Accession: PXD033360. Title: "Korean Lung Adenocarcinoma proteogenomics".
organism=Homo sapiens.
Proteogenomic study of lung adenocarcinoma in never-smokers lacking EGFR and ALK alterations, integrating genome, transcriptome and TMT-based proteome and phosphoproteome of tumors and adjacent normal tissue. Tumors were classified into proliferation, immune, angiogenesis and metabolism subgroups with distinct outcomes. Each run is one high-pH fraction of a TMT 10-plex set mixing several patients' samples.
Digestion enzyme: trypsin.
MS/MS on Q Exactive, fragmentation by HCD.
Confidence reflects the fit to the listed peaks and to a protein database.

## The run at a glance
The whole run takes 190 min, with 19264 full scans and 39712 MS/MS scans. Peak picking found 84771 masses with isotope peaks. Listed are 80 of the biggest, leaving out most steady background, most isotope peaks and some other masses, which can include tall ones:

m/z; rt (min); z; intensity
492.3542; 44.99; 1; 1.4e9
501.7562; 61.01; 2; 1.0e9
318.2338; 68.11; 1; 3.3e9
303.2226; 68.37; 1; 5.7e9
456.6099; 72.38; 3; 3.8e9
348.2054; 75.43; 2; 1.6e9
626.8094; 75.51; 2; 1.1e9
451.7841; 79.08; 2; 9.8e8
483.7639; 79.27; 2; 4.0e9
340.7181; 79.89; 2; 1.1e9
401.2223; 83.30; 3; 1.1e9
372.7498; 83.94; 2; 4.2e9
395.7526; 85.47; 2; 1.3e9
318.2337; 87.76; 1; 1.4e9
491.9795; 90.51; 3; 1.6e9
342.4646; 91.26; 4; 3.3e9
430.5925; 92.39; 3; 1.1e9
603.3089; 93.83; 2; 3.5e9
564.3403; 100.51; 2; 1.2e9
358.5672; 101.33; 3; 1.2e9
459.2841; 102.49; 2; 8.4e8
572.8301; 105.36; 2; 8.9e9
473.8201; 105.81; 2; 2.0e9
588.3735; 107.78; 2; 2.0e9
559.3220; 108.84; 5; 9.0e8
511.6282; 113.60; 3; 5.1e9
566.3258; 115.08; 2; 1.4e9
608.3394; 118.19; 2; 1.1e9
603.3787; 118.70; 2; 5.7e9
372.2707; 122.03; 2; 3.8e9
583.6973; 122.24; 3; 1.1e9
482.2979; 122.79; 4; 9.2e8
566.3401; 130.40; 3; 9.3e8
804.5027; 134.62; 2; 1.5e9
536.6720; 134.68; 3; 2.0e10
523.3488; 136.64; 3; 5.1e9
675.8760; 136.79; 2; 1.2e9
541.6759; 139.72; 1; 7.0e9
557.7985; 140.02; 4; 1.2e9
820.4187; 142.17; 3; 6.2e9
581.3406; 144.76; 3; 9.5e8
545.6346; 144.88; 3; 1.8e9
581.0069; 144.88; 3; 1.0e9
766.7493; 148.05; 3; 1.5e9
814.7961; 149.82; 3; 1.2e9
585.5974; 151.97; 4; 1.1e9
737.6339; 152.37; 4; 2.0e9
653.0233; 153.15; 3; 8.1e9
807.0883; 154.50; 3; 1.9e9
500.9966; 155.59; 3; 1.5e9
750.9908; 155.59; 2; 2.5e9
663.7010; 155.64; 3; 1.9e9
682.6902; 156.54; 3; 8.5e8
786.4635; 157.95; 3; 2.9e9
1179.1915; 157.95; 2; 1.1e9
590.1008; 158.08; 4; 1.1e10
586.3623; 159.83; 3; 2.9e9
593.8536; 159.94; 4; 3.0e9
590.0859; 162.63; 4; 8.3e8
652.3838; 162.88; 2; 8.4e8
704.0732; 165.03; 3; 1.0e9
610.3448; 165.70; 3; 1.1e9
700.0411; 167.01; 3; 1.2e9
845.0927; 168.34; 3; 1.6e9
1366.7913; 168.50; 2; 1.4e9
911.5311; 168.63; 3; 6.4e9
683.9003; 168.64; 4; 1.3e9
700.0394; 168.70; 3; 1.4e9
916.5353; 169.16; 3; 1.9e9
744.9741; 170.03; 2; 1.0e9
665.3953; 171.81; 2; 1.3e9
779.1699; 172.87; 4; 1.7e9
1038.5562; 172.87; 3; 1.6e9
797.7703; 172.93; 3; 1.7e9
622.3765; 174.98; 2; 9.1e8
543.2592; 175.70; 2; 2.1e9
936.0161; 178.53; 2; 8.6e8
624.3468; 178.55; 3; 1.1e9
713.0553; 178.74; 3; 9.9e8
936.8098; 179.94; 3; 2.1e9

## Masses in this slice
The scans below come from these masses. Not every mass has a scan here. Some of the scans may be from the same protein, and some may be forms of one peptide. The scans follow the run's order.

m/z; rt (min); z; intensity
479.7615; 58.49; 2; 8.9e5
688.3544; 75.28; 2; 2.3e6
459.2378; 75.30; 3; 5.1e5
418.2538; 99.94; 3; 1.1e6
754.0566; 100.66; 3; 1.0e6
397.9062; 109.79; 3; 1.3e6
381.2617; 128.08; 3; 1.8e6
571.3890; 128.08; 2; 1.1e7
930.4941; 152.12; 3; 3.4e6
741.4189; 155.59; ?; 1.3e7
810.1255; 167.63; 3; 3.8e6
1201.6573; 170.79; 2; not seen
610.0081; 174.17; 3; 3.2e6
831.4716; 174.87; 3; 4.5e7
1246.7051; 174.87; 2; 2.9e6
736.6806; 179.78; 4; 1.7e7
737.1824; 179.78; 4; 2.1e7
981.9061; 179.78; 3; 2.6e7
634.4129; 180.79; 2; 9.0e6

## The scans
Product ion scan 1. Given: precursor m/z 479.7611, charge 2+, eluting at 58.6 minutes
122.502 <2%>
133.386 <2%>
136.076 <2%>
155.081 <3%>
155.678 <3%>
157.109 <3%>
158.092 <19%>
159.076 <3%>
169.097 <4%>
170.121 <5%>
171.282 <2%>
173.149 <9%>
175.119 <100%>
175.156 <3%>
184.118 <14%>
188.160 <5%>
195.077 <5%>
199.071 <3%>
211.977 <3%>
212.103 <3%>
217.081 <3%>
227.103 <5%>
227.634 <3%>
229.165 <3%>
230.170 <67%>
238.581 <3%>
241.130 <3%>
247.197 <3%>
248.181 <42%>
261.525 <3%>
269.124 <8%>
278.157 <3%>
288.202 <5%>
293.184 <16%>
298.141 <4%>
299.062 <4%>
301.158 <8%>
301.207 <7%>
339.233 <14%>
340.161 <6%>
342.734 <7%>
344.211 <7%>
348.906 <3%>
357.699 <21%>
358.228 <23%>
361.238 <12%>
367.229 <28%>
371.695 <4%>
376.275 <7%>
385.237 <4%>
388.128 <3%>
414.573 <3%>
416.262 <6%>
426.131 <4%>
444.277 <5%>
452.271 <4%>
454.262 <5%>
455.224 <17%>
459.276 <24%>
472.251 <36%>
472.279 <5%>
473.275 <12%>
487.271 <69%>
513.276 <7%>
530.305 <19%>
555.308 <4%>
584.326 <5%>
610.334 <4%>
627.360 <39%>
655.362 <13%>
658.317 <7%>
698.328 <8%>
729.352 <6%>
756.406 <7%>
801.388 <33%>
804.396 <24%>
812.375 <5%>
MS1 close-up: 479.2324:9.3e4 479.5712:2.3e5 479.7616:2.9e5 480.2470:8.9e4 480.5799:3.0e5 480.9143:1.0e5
Candidates, best first:
1. [TMT6plex]-AGEPAER: 0.90
Peak assignments:
175.119  y1+
487.271  b3+
230.170  whole tag
472.251  y4+
459.276  a3+
358.228  b2+
158.092  y1-NH3+
455.224  y4-NH3+
655.362  b5+
658.317  y6+
301.207  b1+
584.326  b4+
298.141  internal-EPA
157.109  y1-H2O+

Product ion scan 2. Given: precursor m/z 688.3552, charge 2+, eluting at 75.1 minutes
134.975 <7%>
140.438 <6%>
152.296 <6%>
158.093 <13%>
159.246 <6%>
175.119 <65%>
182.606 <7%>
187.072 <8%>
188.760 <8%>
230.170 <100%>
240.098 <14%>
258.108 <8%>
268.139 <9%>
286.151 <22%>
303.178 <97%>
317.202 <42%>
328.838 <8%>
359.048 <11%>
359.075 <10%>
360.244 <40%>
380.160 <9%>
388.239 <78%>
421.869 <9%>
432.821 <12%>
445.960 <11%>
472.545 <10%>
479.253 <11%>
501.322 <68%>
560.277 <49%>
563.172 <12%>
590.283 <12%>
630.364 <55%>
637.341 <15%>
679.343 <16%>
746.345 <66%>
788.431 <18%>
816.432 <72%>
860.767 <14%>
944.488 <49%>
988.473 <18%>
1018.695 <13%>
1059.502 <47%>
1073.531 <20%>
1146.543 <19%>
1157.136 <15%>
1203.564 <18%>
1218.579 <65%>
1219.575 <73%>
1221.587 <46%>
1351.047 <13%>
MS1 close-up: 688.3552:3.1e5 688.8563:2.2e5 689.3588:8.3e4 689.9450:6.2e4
Candidates, best first:
1. [TMT6plex]-SAIEGEQEQR: 0.99
Peak assignments:
230.170  whole tag
303.178  y2+
388.239  b2+
816.432  b6+
501.322  b3+
746.345  y6+
175.119  y1+
630.364  b4+
944.488  b7+
560.277  y4+
1059.502  y9+
317.202  b1+
360.244  a2+
286.151  y2-NH3+
1073.531  b8+
788.431  a6+
988.473  y8+
679.343  parent-H2O++
240.098  internal-EQ-H2O
158.093  y1-NH3+
258.108  internal-EQ
187.072  internal-EG

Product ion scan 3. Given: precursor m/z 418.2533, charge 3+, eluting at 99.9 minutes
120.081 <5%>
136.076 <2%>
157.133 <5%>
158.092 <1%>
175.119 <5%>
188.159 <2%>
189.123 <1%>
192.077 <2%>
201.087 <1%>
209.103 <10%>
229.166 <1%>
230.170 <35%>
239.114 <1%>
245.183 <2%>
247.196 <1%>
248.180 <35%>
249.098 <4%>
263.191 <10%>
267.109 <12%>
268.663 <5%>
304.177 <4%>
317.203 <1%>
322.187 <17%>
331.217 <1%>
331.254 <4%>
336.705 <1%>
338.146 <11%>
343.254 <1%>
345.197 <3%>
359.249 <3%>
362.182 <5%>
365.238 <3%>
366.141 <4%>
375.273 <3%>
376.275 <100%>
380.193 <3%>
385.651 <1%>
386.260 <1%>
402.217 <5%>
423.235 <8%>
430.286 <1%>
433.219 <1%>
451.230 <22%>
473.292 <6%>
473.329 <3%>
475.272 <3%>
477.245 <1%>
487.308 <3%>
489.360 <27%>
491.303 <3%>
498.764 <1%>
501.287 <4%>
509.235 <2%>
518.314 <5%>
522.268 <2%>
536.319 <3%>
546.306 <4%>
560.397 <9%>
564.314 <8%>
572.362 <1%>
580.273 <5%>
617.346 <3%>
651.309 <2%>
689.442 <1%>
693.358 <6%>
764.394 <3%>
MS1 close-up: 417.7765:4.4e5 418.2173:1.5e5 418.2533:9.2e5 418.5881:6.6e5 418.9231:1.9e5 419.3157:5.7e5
Candidates, best first:
1. LAHEIEALK[TMT6plex]: 0.99
Peak assignments:
376.275  y1+
230.170  whole tag
489.360  y2+
451.230  b4+
322.187  b3+
267.109  internal-HE
338.146  internal-AHE
209.103  internal-AH
560.397  y3+
564.314  b5+
423.235  a4+
693.358  b6+
157.133  a2+
362.182  internal-HEI-H2O
546.306  b5-H2O+
249.098  internal-HE-H2O
304.177  b3-H2O+
359.249  y1-NH3+
536.319  a5+
380.193  internal-HEI
764.394  b7+
509.235  internal-HEIE
245.183  y2++
239.114  internal-HE-CO
201.087  internal-EA
433.219  b4-H2O+
689.442  y4+

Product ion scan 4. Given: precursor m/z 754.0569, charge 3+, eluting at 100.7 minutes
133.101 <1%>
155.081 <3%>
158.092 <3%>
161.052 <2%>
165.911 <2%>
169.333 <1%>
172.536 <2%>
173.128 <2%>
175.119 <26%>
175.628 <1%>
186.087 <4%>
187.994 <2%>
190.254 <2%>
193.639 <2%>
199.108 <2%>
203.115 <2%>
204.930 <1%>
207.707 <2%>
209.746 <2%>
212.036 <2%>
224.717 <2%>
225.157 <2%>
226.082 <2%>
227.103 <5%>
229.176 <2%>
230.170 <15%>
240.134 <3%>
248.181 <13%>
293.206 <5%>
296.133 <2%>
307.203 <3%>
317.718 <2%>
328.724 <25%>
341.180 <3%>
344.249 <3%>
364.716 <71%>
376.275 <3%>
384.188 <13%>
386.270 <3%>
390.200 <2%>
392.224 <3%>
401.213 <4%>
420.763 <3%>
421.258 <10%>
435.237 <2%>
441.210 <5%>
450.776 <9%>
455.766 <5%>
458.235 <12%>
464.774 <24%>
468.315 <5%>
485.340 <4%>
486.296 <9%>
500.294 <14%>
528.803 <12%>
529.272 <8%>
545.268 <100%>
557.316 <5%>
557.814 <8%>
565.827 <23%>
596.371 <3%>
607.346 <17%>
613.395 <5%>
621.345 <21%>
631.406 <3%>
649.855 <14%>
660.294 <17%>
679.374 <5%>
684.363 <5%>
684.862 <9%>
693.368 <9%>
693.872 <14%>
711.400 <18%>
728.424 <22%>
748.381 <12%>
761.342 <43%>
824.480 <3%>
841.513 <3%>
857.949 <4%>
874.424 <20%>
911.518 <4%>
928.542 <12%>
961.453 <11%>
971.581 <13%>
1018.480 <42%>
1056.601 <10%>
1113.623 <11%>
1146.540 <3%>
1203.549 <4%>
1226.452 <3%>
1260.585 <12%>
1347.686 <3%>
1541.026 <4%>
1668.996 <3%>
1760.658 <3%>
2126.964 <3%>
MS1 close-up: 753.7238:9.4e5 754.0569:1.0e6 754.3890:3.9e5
Candidates, best first:
1. [TMT6plex]-RVQDLSAGGQGSLTDSGPER as its M+1 isotope: 0.99
Peak assignments:
545.268  y5+
364.716  b4++
761.342  y7+
1018.480  y10+
175.119  y1+
464.774  b6++
728.424  b4+
621.345  b10++
874.424  y8+
711.400  b4-NH3+
660.294  y6+
230.170  whole tag
693.872  b12++ iso1
500.294  b7++
649.855  b11++
384.188  y3-NH3+
528.803  b8++
928.542  b6+
458.235  y4+
1260.585  y13+
1113.623  b9+
961.453  y9+
421.258  b5++
1056.601  b8+
693.368  b12++
684.862  b12-NH3++
557.814  b9++ iso1
227.103  internal-PE
441.210  y4-NH3+
684.363  b12-H2O++
557.316  b9++
468.315  b2-NH3+
455.766  b6-H2O++
613.395  b3+
857.949  b15++
911.518  b6-NH3+
401.213  y3+
186.087  internal-GQ
485.340  b2+
824.480  b5-NH3+
307.203  b3++
155.081  internal-GP
841.513  b5+
1146.540  y11+
596.371  b3-NH3+
158.092  y1-NH3+
386.270  b1+
193.639  b1++
199.108  internal-PE-CO

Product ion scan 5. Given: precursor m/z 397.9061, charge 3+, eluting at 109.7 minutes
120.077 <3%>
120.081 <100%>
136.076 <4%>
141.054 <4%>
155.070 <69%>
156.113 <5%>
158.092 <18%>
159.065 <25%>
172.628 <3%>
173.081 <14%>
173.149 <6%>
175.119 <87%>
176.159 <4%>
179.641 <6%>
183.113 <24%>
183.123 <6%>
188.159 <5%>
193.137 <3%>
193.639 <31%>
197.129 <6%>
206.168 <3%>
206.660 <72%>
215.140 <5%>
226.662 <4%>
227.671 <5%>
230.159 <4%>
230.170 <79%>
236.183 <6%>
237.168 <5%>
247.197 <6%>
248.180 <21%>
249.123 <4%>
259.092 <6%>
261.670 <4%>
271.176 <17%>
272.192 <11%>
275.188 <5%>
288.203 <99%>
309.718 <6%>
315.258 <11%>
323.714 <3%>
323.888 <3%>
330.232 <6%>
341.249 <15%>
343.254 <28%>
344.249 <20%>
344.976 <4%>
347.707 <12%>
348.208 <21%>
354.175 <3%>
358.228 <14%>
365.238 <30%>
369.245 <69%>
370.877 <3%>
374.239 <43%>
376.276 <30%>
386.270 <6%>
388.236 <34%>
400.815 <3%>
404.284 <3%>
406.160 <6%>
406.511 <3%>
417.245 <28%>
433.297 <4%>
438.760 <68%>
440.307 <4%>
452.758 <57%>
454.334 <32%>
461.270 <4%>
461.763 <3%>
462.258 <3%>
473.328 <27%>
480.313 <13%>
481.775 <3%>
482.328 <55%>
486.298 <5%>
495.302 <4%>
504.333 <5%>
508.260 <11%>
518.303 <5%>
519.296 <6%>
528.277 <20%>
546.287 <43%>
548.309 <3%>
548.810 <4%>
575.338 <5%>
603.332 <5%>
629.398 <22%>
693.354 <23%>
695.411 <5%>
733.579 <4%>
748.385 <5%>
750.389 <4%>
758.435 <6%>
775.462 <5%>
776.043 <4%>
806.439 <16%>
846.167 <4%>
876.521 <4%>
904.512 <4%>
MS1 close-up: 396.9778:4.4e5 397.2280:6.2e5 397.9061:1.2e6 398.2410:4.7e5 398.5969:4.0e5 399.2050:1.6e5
Candidates, best first:
1. [TMT6plex]-RIFEEIR: 0.98
Peak assignments:
120.081  immonium F
288.203  y2+
175.119  y1+
230.170  whole tag
452.758  b5++
482.328  b2-NH3+
546.287  y4+
388.236  b4++
193.639  b1++
417.245  y3+
693.354  y5+
629.398  b3-NH3+
528.277  y4-H2O+
158.092  y1-NH3+
271.176  y2-NH3+
806.439  y6+
386.270  b1+
758.435  b4-NH3+
406.160  internal-FEE
259.092  internal-EE
775.462  b4+
904.512  b5+
323.714  b3++

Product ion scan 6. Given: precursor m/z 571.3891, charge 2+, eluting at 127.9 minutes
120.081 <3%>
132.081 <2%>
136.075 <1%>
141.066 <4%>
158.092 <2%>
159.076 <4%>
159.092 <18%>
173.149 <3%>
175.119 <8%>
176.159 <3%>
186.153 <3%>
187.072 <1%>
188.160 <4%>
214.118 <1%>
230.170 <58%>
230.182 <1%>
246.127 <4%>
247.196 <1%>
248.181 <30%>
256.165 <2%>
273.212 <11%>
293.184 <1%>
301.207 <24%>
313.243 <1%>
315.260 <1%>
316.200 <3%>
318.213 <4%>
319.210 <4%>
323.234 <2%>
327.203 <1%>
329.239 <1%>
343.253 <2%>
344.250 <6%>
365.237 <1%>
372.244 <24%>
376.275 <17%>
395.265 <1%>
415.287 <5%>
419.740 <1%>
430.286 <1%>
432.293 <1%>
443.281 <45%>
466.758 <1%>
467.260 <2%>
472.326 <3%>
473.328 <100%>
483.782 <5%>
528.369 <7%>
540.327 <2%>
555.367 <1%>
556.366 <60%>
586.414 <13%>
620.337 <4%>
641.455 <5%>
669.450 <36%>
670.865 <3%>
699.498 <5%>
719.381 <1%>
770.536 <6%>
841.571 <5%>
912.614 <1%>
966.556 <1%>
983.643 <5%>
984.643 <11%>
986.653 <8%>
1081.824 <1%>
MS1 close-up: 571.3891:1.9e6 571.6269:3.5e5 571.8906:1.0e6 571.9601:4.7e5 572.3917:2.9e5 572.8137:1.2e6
Candidates, best first:
1. [TMT6plex]-AAALLPK[TMT6plex]: 0.99
Peak assignments:
473.328  y2+
556.366  b4+
230.170  whole tag
443.281  b3+
669.450  b5+
372.244  b2+
301.207  b1+
376.275  y1+
586.414  y3+
273.212  a1+
528.369  a4+
344.250  a2+
770.536  y5+
841.571  y6+
699.498  y4+
641.455  a5+
415.287  a3+
256.165  internal-AAL
395.265  internal-ALLP

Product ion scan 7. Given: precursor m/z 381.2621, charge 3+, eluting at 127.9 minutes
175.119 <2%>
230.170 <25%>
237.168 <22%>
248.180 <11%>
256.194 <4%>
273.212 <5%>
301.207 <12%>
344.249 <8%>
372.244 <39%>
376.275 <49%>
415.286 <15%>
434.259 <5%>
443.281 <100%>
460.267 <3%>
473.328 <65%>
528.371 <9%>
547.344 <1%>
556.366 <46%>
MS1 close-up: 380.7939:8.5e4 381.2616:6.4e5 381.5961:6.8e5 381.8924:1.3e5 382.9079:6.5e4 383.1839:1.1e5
The same neutral mass as scan 6, at another charge and at about the same time. Recurring here: scan 6's b1+, b2+, b3+, b4+, y1+ and y2+.
Candidates, best first:
1. [TMT6plex]-AAALLPK[TMT6plex]: 0.99
Peak assignments:
443.281  b3+
473.328  y2+
376.275  y1+
556.366  b4+
372.244  b2+
230.170  whole tag
237.168  y2++
415.286  a3+
301.207  b1+
528.371  a4+
344.249  a2+
273.212  a1+

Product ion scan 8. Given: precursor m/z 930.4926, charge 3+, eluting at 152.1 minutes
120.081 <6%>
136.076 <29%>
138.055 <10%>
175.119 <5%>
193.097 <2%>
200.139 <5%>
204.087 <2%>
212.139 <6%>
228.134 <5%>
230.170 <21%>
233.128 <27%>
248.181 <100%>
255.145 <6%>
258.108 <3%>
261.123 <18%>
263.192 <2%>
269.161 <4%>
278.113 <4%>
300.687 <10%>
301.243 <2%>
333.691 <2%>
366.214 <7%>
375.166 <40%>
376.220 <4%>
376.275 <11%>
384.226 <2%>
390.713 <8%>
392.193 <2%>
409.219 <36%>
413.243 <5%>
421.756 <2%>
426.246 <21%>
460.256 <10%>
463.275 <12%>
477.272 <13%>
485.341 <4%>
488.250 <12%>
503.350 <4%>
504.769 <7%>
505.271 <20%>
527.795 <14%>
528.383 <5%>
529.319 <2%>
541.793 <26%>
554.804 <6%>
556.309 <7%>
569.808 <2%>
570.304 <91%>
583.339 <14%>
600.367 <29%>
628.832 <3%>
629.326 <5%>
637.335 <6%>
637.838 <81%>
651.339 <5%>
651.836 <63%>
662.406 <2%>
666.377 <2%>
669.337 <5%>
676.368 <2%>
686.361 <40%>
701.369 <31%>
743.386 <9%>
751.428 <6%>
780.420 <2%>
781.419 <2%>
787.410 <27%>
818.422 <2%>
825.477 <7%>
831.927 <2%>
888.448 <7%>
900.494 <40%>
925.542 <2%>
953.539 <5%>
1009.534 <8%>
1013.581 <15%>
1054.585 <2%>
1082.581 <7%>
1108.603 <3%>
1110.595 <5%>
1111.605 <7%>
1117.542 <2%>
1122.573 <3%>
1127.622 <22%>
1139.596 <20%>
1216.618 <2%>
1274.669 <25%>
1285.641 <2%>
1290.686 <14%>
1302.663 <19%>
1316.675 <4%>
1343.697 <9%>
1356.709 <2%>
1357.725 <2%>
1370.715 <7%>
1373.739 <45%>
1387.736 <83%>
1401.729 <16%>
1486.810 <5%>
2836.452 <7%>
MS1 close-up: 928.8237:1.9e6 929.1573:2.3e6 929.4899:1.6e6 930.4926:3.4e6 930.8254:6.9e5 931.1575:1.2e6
Candidates, best first:
1. [TMT6plex]-VRDPAGQEGYVPYNILTPYPGPR as its M+1 isotope: 0.99
Peak assignments:
570.304  b9++
1387.736  y12+
637.838  y11-NH3++ iso1
651.836  b10++
1373.739  a11+
375.166  internal-PYN
686.361  y6+
900.494  y8+
409.219  y4-NH3+
701.369  b11++
136.076  immonium Y
600.367  b3+
787.410  y7+
233.128  internal-PY-CO
541.793  b8++
1274.669  a10+
1127.622  y10+
426.246  y4+
230.170  whole tag
1139.596  b9+
1302.663  b10+
261.123  internal-PY
1401.729  b11+
1013.581  y9+
1290.686  y11+
583.339  b3-NH3+
477.272  b7++
488.250  internal-PYNI
300.687  b3++
1370.715  y12-NH3+
825.477  b6+
1111.605  a9+
888.448  b14++
1082.581  b8+
255.145  y2-NH3+
637.335  y11-NH3++
751.428  b5-NH3+
953.539  b7+
175.119  y1+
669.337  y6-NH3+
1486.810  y13+
413.243  b6++
1110.595  y10-NH3+
200.139  internal-NI-CO
228.134  internal-NI
376.220  b5-NH3++
485.341  b2+
278.113  internal-YN
258.108  internal-QE
1122.573  b9-NH3+
1285.641  b10-NH3+
301.243  a1+
925.542  a7+
1054.585  a8+

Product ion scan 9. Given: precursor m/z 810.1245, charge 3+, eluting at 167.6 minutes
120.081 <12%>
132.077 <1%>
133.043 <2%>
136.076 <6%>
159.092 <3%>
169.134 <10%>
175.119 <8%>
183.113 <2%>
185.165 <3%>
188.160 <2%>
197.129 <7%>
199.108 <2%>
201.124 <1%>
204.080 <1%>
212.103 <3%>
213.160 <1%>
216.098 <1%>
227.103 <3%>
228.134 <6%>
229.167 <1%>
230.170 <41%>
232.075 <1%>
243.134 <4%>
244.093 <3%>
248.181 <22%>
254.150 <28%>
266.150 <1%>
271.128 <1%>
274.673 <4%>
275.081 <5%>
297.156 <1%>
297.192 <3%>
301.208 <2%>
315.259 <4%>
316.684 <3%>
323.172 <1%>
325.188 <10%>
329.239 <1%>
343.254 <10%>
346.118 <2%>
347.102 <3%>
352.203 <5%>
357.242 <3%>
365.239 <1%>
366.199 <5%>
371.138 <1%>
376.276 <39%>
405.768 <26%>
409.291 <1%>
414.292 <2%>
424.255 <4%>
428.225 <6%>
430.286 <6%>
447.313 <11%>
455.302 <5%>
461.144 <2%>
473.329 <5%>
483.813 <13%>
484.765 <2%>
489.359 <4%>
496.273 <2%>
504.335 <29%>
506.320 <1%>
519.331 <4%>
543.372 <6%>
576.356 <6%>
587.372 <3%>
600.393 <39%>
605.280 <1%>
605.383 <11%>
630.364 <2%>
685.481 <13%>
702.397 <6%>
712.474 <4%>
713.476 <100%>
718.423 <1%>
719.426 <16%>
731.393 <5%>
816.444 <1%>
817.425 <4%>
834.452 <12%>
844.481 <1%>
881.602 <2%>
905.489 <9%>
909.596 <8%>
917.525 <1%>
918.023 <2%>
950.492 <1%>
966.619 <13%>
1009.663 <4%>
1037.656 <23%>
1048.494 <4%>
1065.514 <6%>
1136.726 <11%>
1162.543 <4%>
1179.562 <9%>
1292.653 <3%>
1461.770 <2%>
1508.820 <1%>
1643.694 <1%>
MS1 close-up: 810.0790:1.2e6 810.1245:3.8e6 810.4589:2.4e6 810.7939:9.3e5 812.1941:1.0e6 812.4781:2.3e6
Candidates, best first:
1. [TMT6plex]-ISLGLPVGAVINC[Carbamidomethyl]ADNTGAK[TMT6plex]: 0.99
Peak assignments:
713.476  b5+
230.170  whole tag
600.393  b4+
376.276  y1+
504.335  y3+
254.150  internal-PVG
1037.656  b9+
719.426  y5+
966.619  b8+
685.481  a5+
834.452  y6+
447.313  y2+
1136.726  b10+
605.383  y4+
169.134  internal-PV-CO
343.254  b1+
325.188  internal-PVGA
905.489  y7+
1179.562  y9+
909.596  b7+
197.129  internal-PV
228.134  internal-IN
543.372  b3+
1065.514  y8+
430.286  b2+
702.397  y5-NH3+
275.081  internal-NC[Carbamidomethyl]
1162.543  y9-NH3+
817.425  y6-NH3+
1009.663  a9+
424.255  internal-PVGAV
315.259  a1+
1048.494  y8-NH3+
1292.653  y10+
347.102  internal-C[Carbamidomethyl]AD
185.165  internal-VI-CO
587.372  y4-H2O+
133.043  immonium C(cam)
346.118  internal-NC[Carbamidomethyl]A
881.602  a7+
183.113  internal-SL-H2O
461.144  internal-NC[Carbamidomethyl]AD
816.444  y6-H2O+
201.124  internal-SL
216.098  internal-NT
213.160  internal-VI
204.080  internal-C[Carbamidomethyl]A-CO
232.075  internal-C[Carbamidomethyl]A

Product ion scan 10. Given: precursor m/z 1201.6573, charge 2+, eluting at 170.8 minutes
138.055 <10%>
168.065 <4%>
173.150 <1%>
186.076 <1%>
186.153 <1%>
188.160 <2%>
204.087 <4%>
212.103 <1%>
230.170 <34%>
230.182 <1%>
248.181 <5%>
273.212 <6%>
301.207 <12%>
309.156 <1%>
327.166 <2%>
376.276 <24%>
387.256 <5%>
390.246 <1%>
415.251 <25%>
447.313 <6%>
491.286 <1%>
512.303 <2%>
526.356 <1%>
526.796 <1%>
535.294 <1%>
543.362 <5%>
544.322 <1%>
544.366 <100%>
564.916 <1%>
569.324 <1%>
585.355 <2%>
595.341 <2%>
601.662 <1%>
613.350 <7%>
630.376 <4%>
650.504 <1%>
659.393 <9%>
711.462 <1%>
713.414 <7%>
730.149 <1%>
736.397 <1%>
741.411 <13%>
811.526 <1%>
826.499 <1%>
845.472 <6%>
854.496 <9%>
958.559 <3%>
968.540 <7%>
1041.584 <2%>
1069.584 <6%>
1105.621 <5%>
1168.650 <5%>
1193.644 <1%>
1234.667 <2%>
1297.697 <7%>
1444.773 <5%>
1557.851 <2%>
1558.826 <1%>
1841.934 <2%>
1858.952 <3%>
Candidates, best first:
1. [TMT6plex]-ANPTQLNTVEFLWDPAK[TMT6plex]: 0.99
Peak assignments:
544.366  y3+
230.170  whole tag
415.251  b2+
376.276  y1+
741.411  b5+
301.207  b1+
659.393  y4+
854.496  b6+
613.350  b4+
968.540  b7+
1297.697  b10+
713.414  a5+
845.472  y5+
273.212  a1+
1069.584  b8+
447.313  y2+
387.256  a2+
1444.773  b11+
1105.621  y7+
1168.650  b9+
1858.952  b14+
958.559  y6+
585.355  a4+
1234.667  y8+
512.303  b3+
327.166  internal-PTQ
595.341  b4-H2O+
1041.584  a8+
1841.934  b14-NH3+
1557.851  b12+
826.499  a6+
212.103  internal-NP
526.356  y3-H2O+
309.156  internal-PTQ-H2O

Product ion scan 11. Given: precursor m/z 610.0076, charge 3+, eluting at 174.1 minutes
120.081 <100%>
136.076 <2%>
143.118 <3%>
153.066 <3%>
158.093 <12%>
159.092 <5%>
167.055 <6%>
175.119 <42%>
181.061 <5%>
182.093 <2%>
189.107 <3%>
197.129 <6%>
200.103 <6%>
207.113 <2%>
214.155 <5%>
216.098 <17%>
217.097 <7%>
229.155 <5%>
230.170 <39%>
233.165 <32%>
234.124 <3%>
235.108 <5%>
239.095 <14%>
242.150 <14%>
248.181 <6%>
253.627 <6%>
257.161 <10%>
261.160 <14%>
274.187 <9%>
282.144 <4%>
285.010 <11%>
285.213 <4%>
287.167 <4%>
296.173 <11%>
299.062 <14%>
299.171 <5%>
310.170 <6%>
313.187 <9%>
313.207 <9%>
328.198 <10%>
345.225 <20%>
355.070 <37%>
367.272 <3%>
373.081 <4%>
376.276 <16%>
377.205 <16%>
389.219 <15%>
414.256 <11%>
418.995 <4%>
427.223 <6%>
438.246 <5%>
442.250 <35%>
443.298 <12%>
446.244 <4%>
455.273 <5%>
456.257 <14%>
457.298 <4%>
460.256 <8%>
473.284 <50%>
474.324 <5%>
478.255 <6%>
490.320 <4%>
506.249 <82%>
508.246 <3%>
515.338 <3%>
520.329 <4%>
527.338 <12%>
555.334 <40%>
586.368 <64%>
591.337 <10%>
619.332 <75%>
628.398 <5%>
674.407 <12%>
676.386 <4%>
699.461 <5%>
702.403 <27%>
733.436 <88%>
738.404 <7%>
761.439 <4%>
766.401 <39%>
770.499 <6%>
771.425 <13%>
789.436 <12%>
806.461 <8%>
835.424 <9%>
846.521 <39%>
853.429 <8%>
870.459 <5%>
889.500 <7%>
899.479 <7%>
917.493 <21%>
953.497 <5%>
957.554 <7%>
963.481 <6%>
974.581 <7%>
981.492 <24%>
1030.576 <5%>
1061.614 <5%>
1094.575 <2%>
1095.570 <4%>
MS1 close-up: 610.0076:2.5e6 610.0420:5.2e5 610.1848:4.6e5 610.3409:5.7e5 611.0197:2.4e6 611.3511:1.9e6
Candidates, best first:
1. [TMT6plex]-M[Oxidation]ELFSQLFIQAVR as its M+1 isotope: 0.99
Peak assignments:
120.081  immonium F
733.436  y6+
506.249  b2+
619.332  b3+
586.368  y5+
473.284  y4+
175.119  y1+
555.334  b3-CH4SO+
766.401  b4+
230.170  whole tag
846.521  y7+
442.250  b2-CH4SO+
233.165  internal-LF-CO
702.403  b4-CH4SO+
981.492  b6+
917.493  b6-CH4SO+
345.225  y3+
216.098  internal-SQ
377.205  b1+
389.219  internal-QLF
456.257  y4-NH3+
242.150  internal-QL
261.160  internal-LF
158.093  y1-NH3+
789.436  b5-CH4SO+
328.198  y3-NH3+
591.337  a3+
257.161  y2-NH3+
274.187  y2+
835.424  b5-H2O+
313.187  internal-IQA
853.429  b5+
460.256  internal-FIQA
217.097  internal-FS-H2O
974.581  y8+
957.554  y8-NH3+
738.404  a4+
478.255  a2+
200.103  internal-QA
963.481  b6-H2O+
1061.614  y9+
455.273  y4-H2O+
214.155  internal-QL-CO
299.171  internal-QAV
1030.576  b7-CH4SO+
235.108  internal-FS
953.497  a6+
1095.570  b7+ iso1
207.113  internal-FS-CO
1094.575  b7+

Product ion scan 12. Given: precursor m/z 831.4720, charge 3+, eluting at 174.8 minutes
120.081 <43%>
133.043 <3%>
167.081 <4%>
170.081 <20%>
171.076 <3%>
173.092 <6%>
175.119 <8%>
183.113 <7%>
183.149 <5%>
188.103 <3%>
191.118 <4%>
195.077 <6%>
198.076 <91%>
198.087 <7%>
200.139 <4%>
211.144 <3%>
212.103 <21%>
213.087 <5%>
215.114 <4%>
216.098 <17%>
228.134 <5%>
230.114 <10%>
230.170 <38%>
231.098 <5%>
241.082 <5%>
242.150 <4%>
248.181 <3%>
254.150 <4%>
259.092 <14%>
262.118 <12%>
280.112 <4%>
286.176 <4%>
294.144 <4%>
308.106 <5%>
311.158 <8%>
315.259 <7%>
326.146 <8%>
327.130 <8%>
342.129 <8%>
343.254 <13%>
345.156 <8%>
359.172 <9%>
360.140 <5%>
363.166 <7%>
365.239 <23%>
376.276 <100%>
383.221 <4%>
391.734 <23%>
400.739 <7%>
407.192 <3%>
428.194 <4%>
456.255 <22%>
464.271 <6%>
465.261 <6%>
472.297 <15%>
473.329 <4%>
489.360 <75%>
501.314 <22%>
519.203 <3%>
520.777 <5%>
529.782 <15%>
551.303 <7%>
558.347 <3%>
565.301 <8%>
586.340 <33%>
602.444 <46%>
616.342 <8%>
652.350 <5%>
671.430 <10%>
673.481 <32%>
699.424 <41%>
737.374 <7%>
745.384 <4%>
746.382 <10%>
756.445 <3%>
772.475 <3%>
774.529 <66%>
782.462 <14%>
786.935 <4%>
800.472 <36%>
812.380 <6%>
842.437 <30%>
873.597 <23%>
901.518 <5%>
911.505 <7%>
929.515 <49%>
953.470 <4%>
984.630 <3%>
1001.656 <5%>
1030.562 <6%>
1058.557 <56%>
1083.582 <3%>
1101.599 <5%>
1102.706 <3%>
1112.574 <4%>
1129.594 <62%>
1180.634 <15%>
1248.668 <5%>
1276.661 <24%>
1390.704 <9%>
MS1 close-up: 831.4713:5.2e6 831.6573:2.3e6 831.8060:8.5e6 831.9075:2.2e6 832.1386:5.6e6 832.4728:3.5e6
Candidates, best first:
1. [TMT6plex]-IENLTEEAFNTQVTALIK[TMT6plex]: 0.99
Peak assignments:
376.276  y1+
489.360  y2+
774.529  y5+
1129.594  b8+
1058.557  b7+
929.515  b6+
602.444  y3+
120.081  immonium F
699.424  b4+
230.170  whole tag
800.472  b5+
586.340  b3+
673.481  y4+
1276.661  b9+
873.597  y6+
212.103  internal-TQ-H2O
216.098  internal-NT
472.297  b2+
259.092  internal-EE
343.254  b1+
262.118  internal-FN
230.114  internal-TQ
671.430  a4+
1390.704  b10+
345.156  internal-FNT-H2O
342.129  internal-TEE-H2O
198.087  internal-NT-H2O
315.259  a1+
911.505  b6-H2O+
363.166  internal-FNT
1030.562  a7+
173.092  internal-TA
231.098  internal-TE
901.518  a6+
1001.656  y7+
241.082  internal-EE-H2O
360.140  internal-TEE
1101.599  a8+
1248.668  a9+
213.087  internal-TE-H2O
228.134  internal-NL
200.139  internal-NL-CO
286.176  internal-TAL
1112.574  b8-NH3+
772.475  a5+
558.347  a3+
1102.706  y8+
984.630  y7-NH3+
188.103  internal-NT-CO

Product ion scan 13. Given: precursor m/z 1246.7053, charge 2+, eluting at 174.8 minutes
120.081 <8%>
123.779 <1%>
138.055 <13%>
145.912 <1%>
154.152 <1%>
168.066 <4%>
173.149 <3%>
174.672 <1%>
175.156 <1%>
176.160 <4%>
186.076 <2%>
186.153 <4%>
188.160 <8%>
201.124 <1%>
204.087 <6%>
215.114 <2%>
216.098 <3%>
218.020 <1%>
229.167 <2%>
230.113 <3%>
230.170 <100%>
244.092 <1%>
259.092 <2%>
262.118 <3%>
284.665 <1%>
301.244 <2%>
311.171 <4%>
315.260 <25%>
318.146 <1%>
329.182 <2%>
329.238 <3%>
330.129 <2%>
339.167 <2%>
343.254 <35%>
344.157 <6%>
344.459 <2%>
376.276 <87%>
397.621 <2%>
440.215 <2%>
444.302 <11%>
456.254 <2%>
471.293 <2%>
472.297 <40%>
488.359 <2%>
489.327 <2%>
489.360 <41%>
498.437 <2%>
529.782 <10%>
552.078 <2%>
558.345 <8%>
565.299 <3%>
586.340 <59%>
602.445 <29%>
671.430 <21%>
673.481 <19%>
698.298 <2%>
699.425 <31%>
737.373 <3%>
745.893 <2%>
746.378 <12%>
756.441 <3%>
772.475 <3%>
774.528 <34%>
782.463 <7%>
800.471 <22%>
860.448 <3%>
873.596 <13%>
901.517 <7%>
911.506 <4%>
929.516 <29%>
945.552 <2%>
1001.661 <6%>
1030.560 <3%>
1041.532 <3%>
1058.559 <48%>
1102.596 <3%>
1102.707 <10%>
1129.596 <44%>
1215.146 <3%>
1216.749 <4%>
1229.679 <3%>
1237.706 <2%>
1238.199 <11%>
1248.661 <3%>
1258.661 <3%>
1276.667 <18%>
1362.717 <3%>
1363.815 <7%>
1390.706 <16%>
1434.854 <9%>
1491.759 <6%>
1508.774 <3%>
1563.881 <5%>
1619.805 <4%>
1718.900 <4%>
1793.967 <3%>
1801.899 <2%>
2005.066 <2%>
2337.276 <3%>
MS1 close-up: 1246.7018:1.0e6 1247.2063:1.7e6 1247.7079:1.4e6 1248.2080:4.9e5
Same neutral mass as scan 12, in a different charge state and at about the same time. Recurring here: that scan's y1+, y2+, y3+, y4+, y5+, y6+, y7+ and y8+.
Candidates, best first:
1. [TMT6plex]-IENLTEEAFNTQVTALIK[TMT6plex]: 0.99
Peak assignments:
230.170  whole tag
376.276  y1+
586.340  b3+
1058.559  b7+
1129.596  b8+
489.360  y2+
472.297  b2+
343.254  b1+
774.528  y5+
699.425  b4+
602.445  y3+
929.516  b6+
315.260  a1+
800.471  b5+
671.430  a4+
673.481  y4+
1276.667  b9+
1390.706  b10+
873.596  y6+
1238.199  parent-NH3++
444.302  a2+
1102.707  y8+
1434.854  y11+
558.345  a3+
120.081  immonium F
901.517  a6+
1363.815  y10+
1491.759  b11+
1001.661  y7+
344.157  internal-NTQ
911.506  b6-H2O+
311.171  internal-NLT-H2O
1216.749  y9+
1619.805  b12+
1041.532  b7-NH3+
1258.661  b9-H2O+
230.113  internal-TQ
772.475  a5+
216.098  internal-NT
1248.661  a9+
1030.560  a7+
1362.717  a10+
262.118  internal-FN
1237.706  parent-H2O++
259.092  internal-EE
330.129  internal-EEA
329.182  internal-NLT
201.124  internal-VT
244.092  internal-EN

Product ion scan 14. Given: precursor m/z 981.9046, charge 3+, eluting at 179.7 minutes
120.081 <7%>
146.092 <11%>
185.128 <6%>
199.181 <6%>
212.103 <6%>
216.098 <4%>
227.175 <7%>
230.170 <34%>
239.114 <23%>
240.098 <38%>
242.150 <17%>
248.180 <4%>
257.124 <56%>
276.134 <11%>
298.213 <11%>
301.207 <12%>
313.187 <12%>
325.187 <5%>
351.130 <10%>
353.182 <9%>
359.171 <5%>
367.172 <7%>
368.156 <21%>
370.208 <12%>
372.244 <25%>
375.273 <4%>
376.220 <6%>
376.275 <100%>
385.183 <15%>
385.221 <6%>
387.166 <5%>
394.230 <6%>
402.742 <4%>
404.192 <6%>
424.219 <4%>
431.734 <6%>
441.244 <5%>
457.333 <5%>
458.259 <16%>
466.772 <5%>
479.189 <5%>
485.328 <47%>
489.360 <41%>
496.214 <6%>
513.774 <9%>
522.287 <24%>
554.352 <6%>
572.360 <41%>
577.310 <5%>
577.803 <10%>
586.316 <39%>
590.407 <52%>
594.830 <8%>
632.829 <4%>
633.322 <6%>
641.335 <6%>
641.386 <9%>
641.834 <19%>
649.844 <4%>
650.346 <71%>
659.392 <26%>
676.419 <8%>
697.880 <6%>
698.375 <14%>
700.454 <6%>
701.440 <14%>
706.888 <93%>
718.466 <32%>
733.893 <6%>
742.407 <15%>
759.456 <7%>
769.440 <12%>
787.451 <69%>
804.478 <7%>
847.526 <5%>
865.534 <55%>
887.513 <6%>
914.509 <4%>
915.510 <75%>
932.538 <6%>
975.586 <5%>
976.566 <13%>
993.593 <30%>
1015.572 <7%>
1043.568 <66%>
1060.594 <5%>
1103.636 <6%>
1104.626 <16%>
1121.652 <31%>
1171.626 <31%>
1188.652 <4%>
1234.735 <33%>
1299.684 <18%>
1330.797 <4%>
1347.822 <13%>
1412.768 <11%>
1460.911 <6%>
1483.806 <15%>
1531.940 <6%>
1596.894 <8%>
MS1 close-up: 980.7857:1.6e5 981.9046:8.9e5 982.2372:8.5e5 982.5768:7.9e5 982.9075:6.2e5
Candidates, best first:
1. [TMT6plex]-AALSSQQQQQLALLLQQFQTLK[TMT6plex]: 0.99
Peak assignments:
376.275  y1+
915.510  b7+
787.451  b6+
1043.568  b8+
257.124  internal-QQ
865.534  y5+
590.407  y3+
485.328  b3+
489.360  y2+
572.360  b4+
230.170  whole tag
1234.735  y8+
718.466  y4+
1171.626  b9+
1121.652  y7+
993.593  y6+
659.392  b5+
372.244  b2+
1299.684  b10+
242.150  internal-QL
1104.626  y7-NH3+
385.183  internal-QQQ
1483.806  b12+
701.440  y4-NH3+
976.566  y6-NH3+
1347.822  y9+
769.440  b6-H2O+
370.208  internal-QQL
301.207  b1+
313.187  internal-QLA
298.213  internal-LAL
1412.768  b11+
276.134  internal-QF
641.386  b5-H2O+
1596.894  b13+
1015.572  a8+
759.456  a6+
227.175  internal-LL
120.081  immonium F
887.513  a7+
199.181  internal-LL-CO
554.352  b4-H2O+
404.192  internal-QQF
1103.636  y7-H2O+
1531.940  y11+
700.454  y4-H2O+
185.128  internal-AL
1460.911  y10+
975.586  y6-H2O+
457.333  a3+
847.526  y5-H2O+
441.244  internal-QQLA
1330.797  y9-NH3+
216.098  internal-SQ

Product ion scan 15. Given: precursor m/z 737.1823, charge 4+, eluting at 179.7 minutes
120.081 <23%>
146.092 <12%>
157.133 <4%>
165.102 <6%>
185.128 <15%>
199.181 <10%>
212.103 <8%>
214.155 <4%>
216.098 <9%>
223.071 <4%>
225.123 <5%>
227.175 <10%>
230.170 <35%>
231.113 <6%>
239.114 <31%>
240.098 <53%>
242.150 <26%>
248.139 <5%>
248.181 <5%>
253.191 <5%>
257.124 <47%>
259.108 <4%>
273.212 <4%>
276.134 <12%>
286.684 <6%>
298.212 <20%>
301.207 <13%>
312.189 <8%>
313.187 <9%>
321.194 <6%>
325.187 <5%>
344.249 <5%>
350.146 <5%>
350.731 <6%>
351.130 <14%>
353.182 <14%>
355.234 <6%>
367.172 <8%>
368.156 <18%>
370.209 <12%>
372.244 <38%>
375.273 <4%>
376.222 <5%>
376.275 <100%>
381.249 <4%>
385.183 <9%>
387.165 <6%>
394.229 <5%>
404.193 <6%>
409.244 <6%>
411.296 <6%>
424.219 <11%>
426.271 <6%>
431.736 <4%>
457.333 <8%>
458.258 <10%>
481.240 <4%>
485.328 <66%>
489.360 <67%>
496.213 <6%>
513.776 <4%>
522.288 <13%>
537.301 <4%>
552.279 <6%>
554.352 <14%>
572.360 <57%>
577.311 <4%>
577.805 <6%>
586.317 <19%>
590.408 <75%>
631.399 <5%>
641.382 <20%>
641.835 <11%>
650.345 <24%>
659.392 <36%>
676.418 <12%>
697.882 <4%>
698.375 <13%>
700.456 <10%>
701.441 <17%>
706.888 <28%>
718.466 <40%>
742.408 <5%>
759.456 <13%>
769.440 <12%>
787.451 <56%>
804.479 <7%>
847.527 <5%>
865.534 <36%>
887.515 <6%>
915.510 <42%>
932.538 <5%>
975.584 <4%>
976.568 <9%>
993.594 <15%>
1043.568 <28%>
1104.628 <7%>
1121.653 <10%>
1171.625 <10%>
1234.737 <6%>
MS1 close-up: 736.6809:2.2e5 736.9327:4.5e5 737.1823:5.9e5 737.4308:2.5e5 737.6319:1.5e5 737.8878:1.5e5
Candidates, best first:
1. [TMT6plex]-AALSSQQQQQLALLLQQFQTLK[TMT6plex] as its M+2 isotope: 0.99
Peak assignments:
376.275  y1+
590.408  y3+
489.360  y2+
485.328  b3+
572.360  b4+
787.451  b6+
257.124  internal-QQ
915.510  b7+
718.466  y4+
372.244  b2+
865.534  y5+
659.392  b5+
230.170  whole tag
1043.568  b8+
242.150  internal-QL
120.081  immonium F
298.212  internal-LAL
641.382  b5-H2O+
701.441  y4-NH3+
185.128  internal-AL
993.594  y6+
554.352  b4-H2O+
301.207  b1+
759.456  a6+
276.134  internal-QF
769.440  b6-H2O+
370.209  internal-QQL
199.181  internal-LL-CO
227.175  internal-LL
1121.653  y7+
1171.625  b9+
700.456  y4-H2O+
385.183  internal-QQQ
313.187  internal-QLA
976.568  y6-NH3+
216.098  internal-SQ
457.333  a3+
1104.628  y7-NH3+
355.234  internal-LLQ
411.296  internal-LALL
887.515  a7+
1234.737  y8+
426.271  internal-QLAL
350.731  y4-H2O++
404.193  internal-QQF
631.399  a5+
847.527  y5-H2O+
344.249  a2+
248.139  internal-QF-CO
157.133  internal-AL-CO
214.155  internal-QL-CO
975.584  y6-H2O+
273.212  a1+

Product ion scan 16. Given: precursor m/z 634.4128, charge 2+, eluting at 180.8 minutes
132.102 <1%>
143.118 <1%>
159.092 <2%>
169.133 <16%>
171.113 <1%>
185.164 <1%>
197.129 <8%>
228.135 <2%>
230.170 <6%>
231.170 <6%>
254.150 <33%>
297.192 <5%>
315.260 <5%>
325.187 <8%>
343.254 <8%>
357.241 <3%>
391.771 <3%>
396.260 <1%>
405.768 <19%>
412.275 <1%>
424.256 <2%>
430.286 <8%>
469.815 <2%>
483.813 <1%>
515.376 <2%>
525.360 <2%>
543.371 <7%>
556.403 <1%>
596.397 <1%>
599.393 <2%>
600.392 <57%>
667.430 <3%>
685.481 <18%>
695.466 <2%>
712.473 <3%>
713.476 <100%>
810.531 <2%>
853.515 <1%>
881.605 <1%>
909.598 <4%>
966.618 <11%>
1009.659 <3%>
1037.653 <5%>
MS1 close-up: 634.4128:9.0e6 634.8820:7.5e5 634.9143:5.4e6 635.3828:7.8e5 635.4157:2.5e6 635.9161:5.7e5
Compared with scan 9, this peptide measures about 1160.54 Da lighter. Recurring here: that scan's b1+, b2+, b3+, b4+, b5+, b7+, b8+ and b9+.
Candidates, best first:
1. [TMT6plex]-ISLGLPVGAVI: 0.99
Peak assignments:
713.476  b5+
600.392  b4+
254.150  internal-PVG
685.481  a5+
169.133  internal-PV-CO
966.618  b8+
343.254  b1+
197.129  internal-PV
325.187  internal-PVGA
430.286  b2+
543.371  b3+
230.170  whole tag
231.170  y2+
1037.653  b9+
315.260  a1+
909.598  b7+
1009.659  a9+
810.531  b6+
515.376  a3+
228.135  internal-VGA
695.466  b5-H2O+
525.360  b3-H2O+
424.256  internal-PVGAV
143.118  internal-LG-CO
132.102  y1+
881.605  a7+
412.275  b2-H2O+
171.113  internal-LG

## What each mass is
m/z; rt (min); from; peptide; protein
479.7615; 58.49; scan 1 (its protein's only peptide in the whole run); [TMT6plex]-AGEPAER; TAF10 (rests on one peptide)
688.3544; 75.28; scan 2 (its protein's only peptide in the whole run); [TMT6plex]-SAIEGEQEQR; P3H3 (rests on one peptide)
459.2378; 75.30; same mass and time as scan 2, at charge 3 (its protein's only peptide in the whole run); [TMT6plex]-SAIEGEQEQR; P3H3 (rests on one peptide)
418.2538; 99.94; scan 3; LAHEIEALK[TMT6plex]; NRDC
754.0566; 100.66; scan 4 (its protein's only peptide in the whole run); [TMT6plex]-RVQDLSAGGQGSLTDSGPER as its M+1 isotope; TXLNA (rests on one peptide)
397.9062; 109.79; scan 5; [TMT6plex]-RIFEEIR; NRDC
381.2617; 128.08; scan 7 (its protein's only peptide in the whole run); [TMT6plex]-AAALLPK[TMT6plex]; NDST1 (rests on one peptide)
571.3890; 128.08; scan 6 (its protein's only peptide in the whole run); [TMT6plex]-AAALLPK[TMT6plex]; NDST1 (rests on one peptide)
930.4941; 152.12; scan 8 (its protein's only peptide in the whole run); [TMT6plex]-VRDPAGQEGYVPYNILTPYPGPR as its M+1 isotope; EPS8L1 (or a close relative) (rests on one peptide)
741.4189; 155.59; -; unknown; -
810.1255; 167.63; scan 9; [TMT6plex]-ISLGLPVGAVINC[Carbamidomethyl]ADNTGAK[TMT6plex]; RPL23
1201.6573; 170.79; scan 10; [TMT6plex]-ANPTQLNTVEFLWDPAK[TMT6plex]; TFCP2
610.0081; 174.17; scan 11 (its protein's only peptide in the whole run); [TMT6plex]-M[Oxidation]ELFSQLFIQAVR as its M+1 isotope; NTPCR (rests on one peptide)
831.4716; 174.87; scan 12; [TMT6plex]-IENLTEEAFNTQVTALIK[TMT6plex]; NRDC
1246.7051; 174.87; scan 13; [TMT6plex]-IENLTEEAFNTQVTALIK[TMT6plex]; NRDC
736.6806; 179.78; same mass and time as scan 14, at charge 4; [TMT6plex]-AALSSQQQQQLALLLQQFQTLK[TMT6plex]; GIGYF2
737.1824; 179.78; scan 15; [TMT6plex]-AALSSQQQQQLALLLQQFQTLK[TMT6plex] as its M+2 isotope; GIGYF2
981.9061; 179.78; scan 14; [TMT6plex]-AALSSQQQQQLALLLQQFQTLK[TMT6plex]; GIGYF2
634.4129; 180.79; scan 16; [TMT6plex]-ISLGLPVGAVI; RPL23

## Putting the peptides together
- Scans 3, 5, 12 and 13: 3 peptides of Nardilysin (NRDC, O43847). These scans cover residues 540-546, 1006-1023 and 1053-1061 of its 1151 residues.
- Scans 9 and 16: 2 peptides of Large ribosomal subunit protein uL14 (RPL23, P62829). These scans cover residues 16-35 of its 140 residues.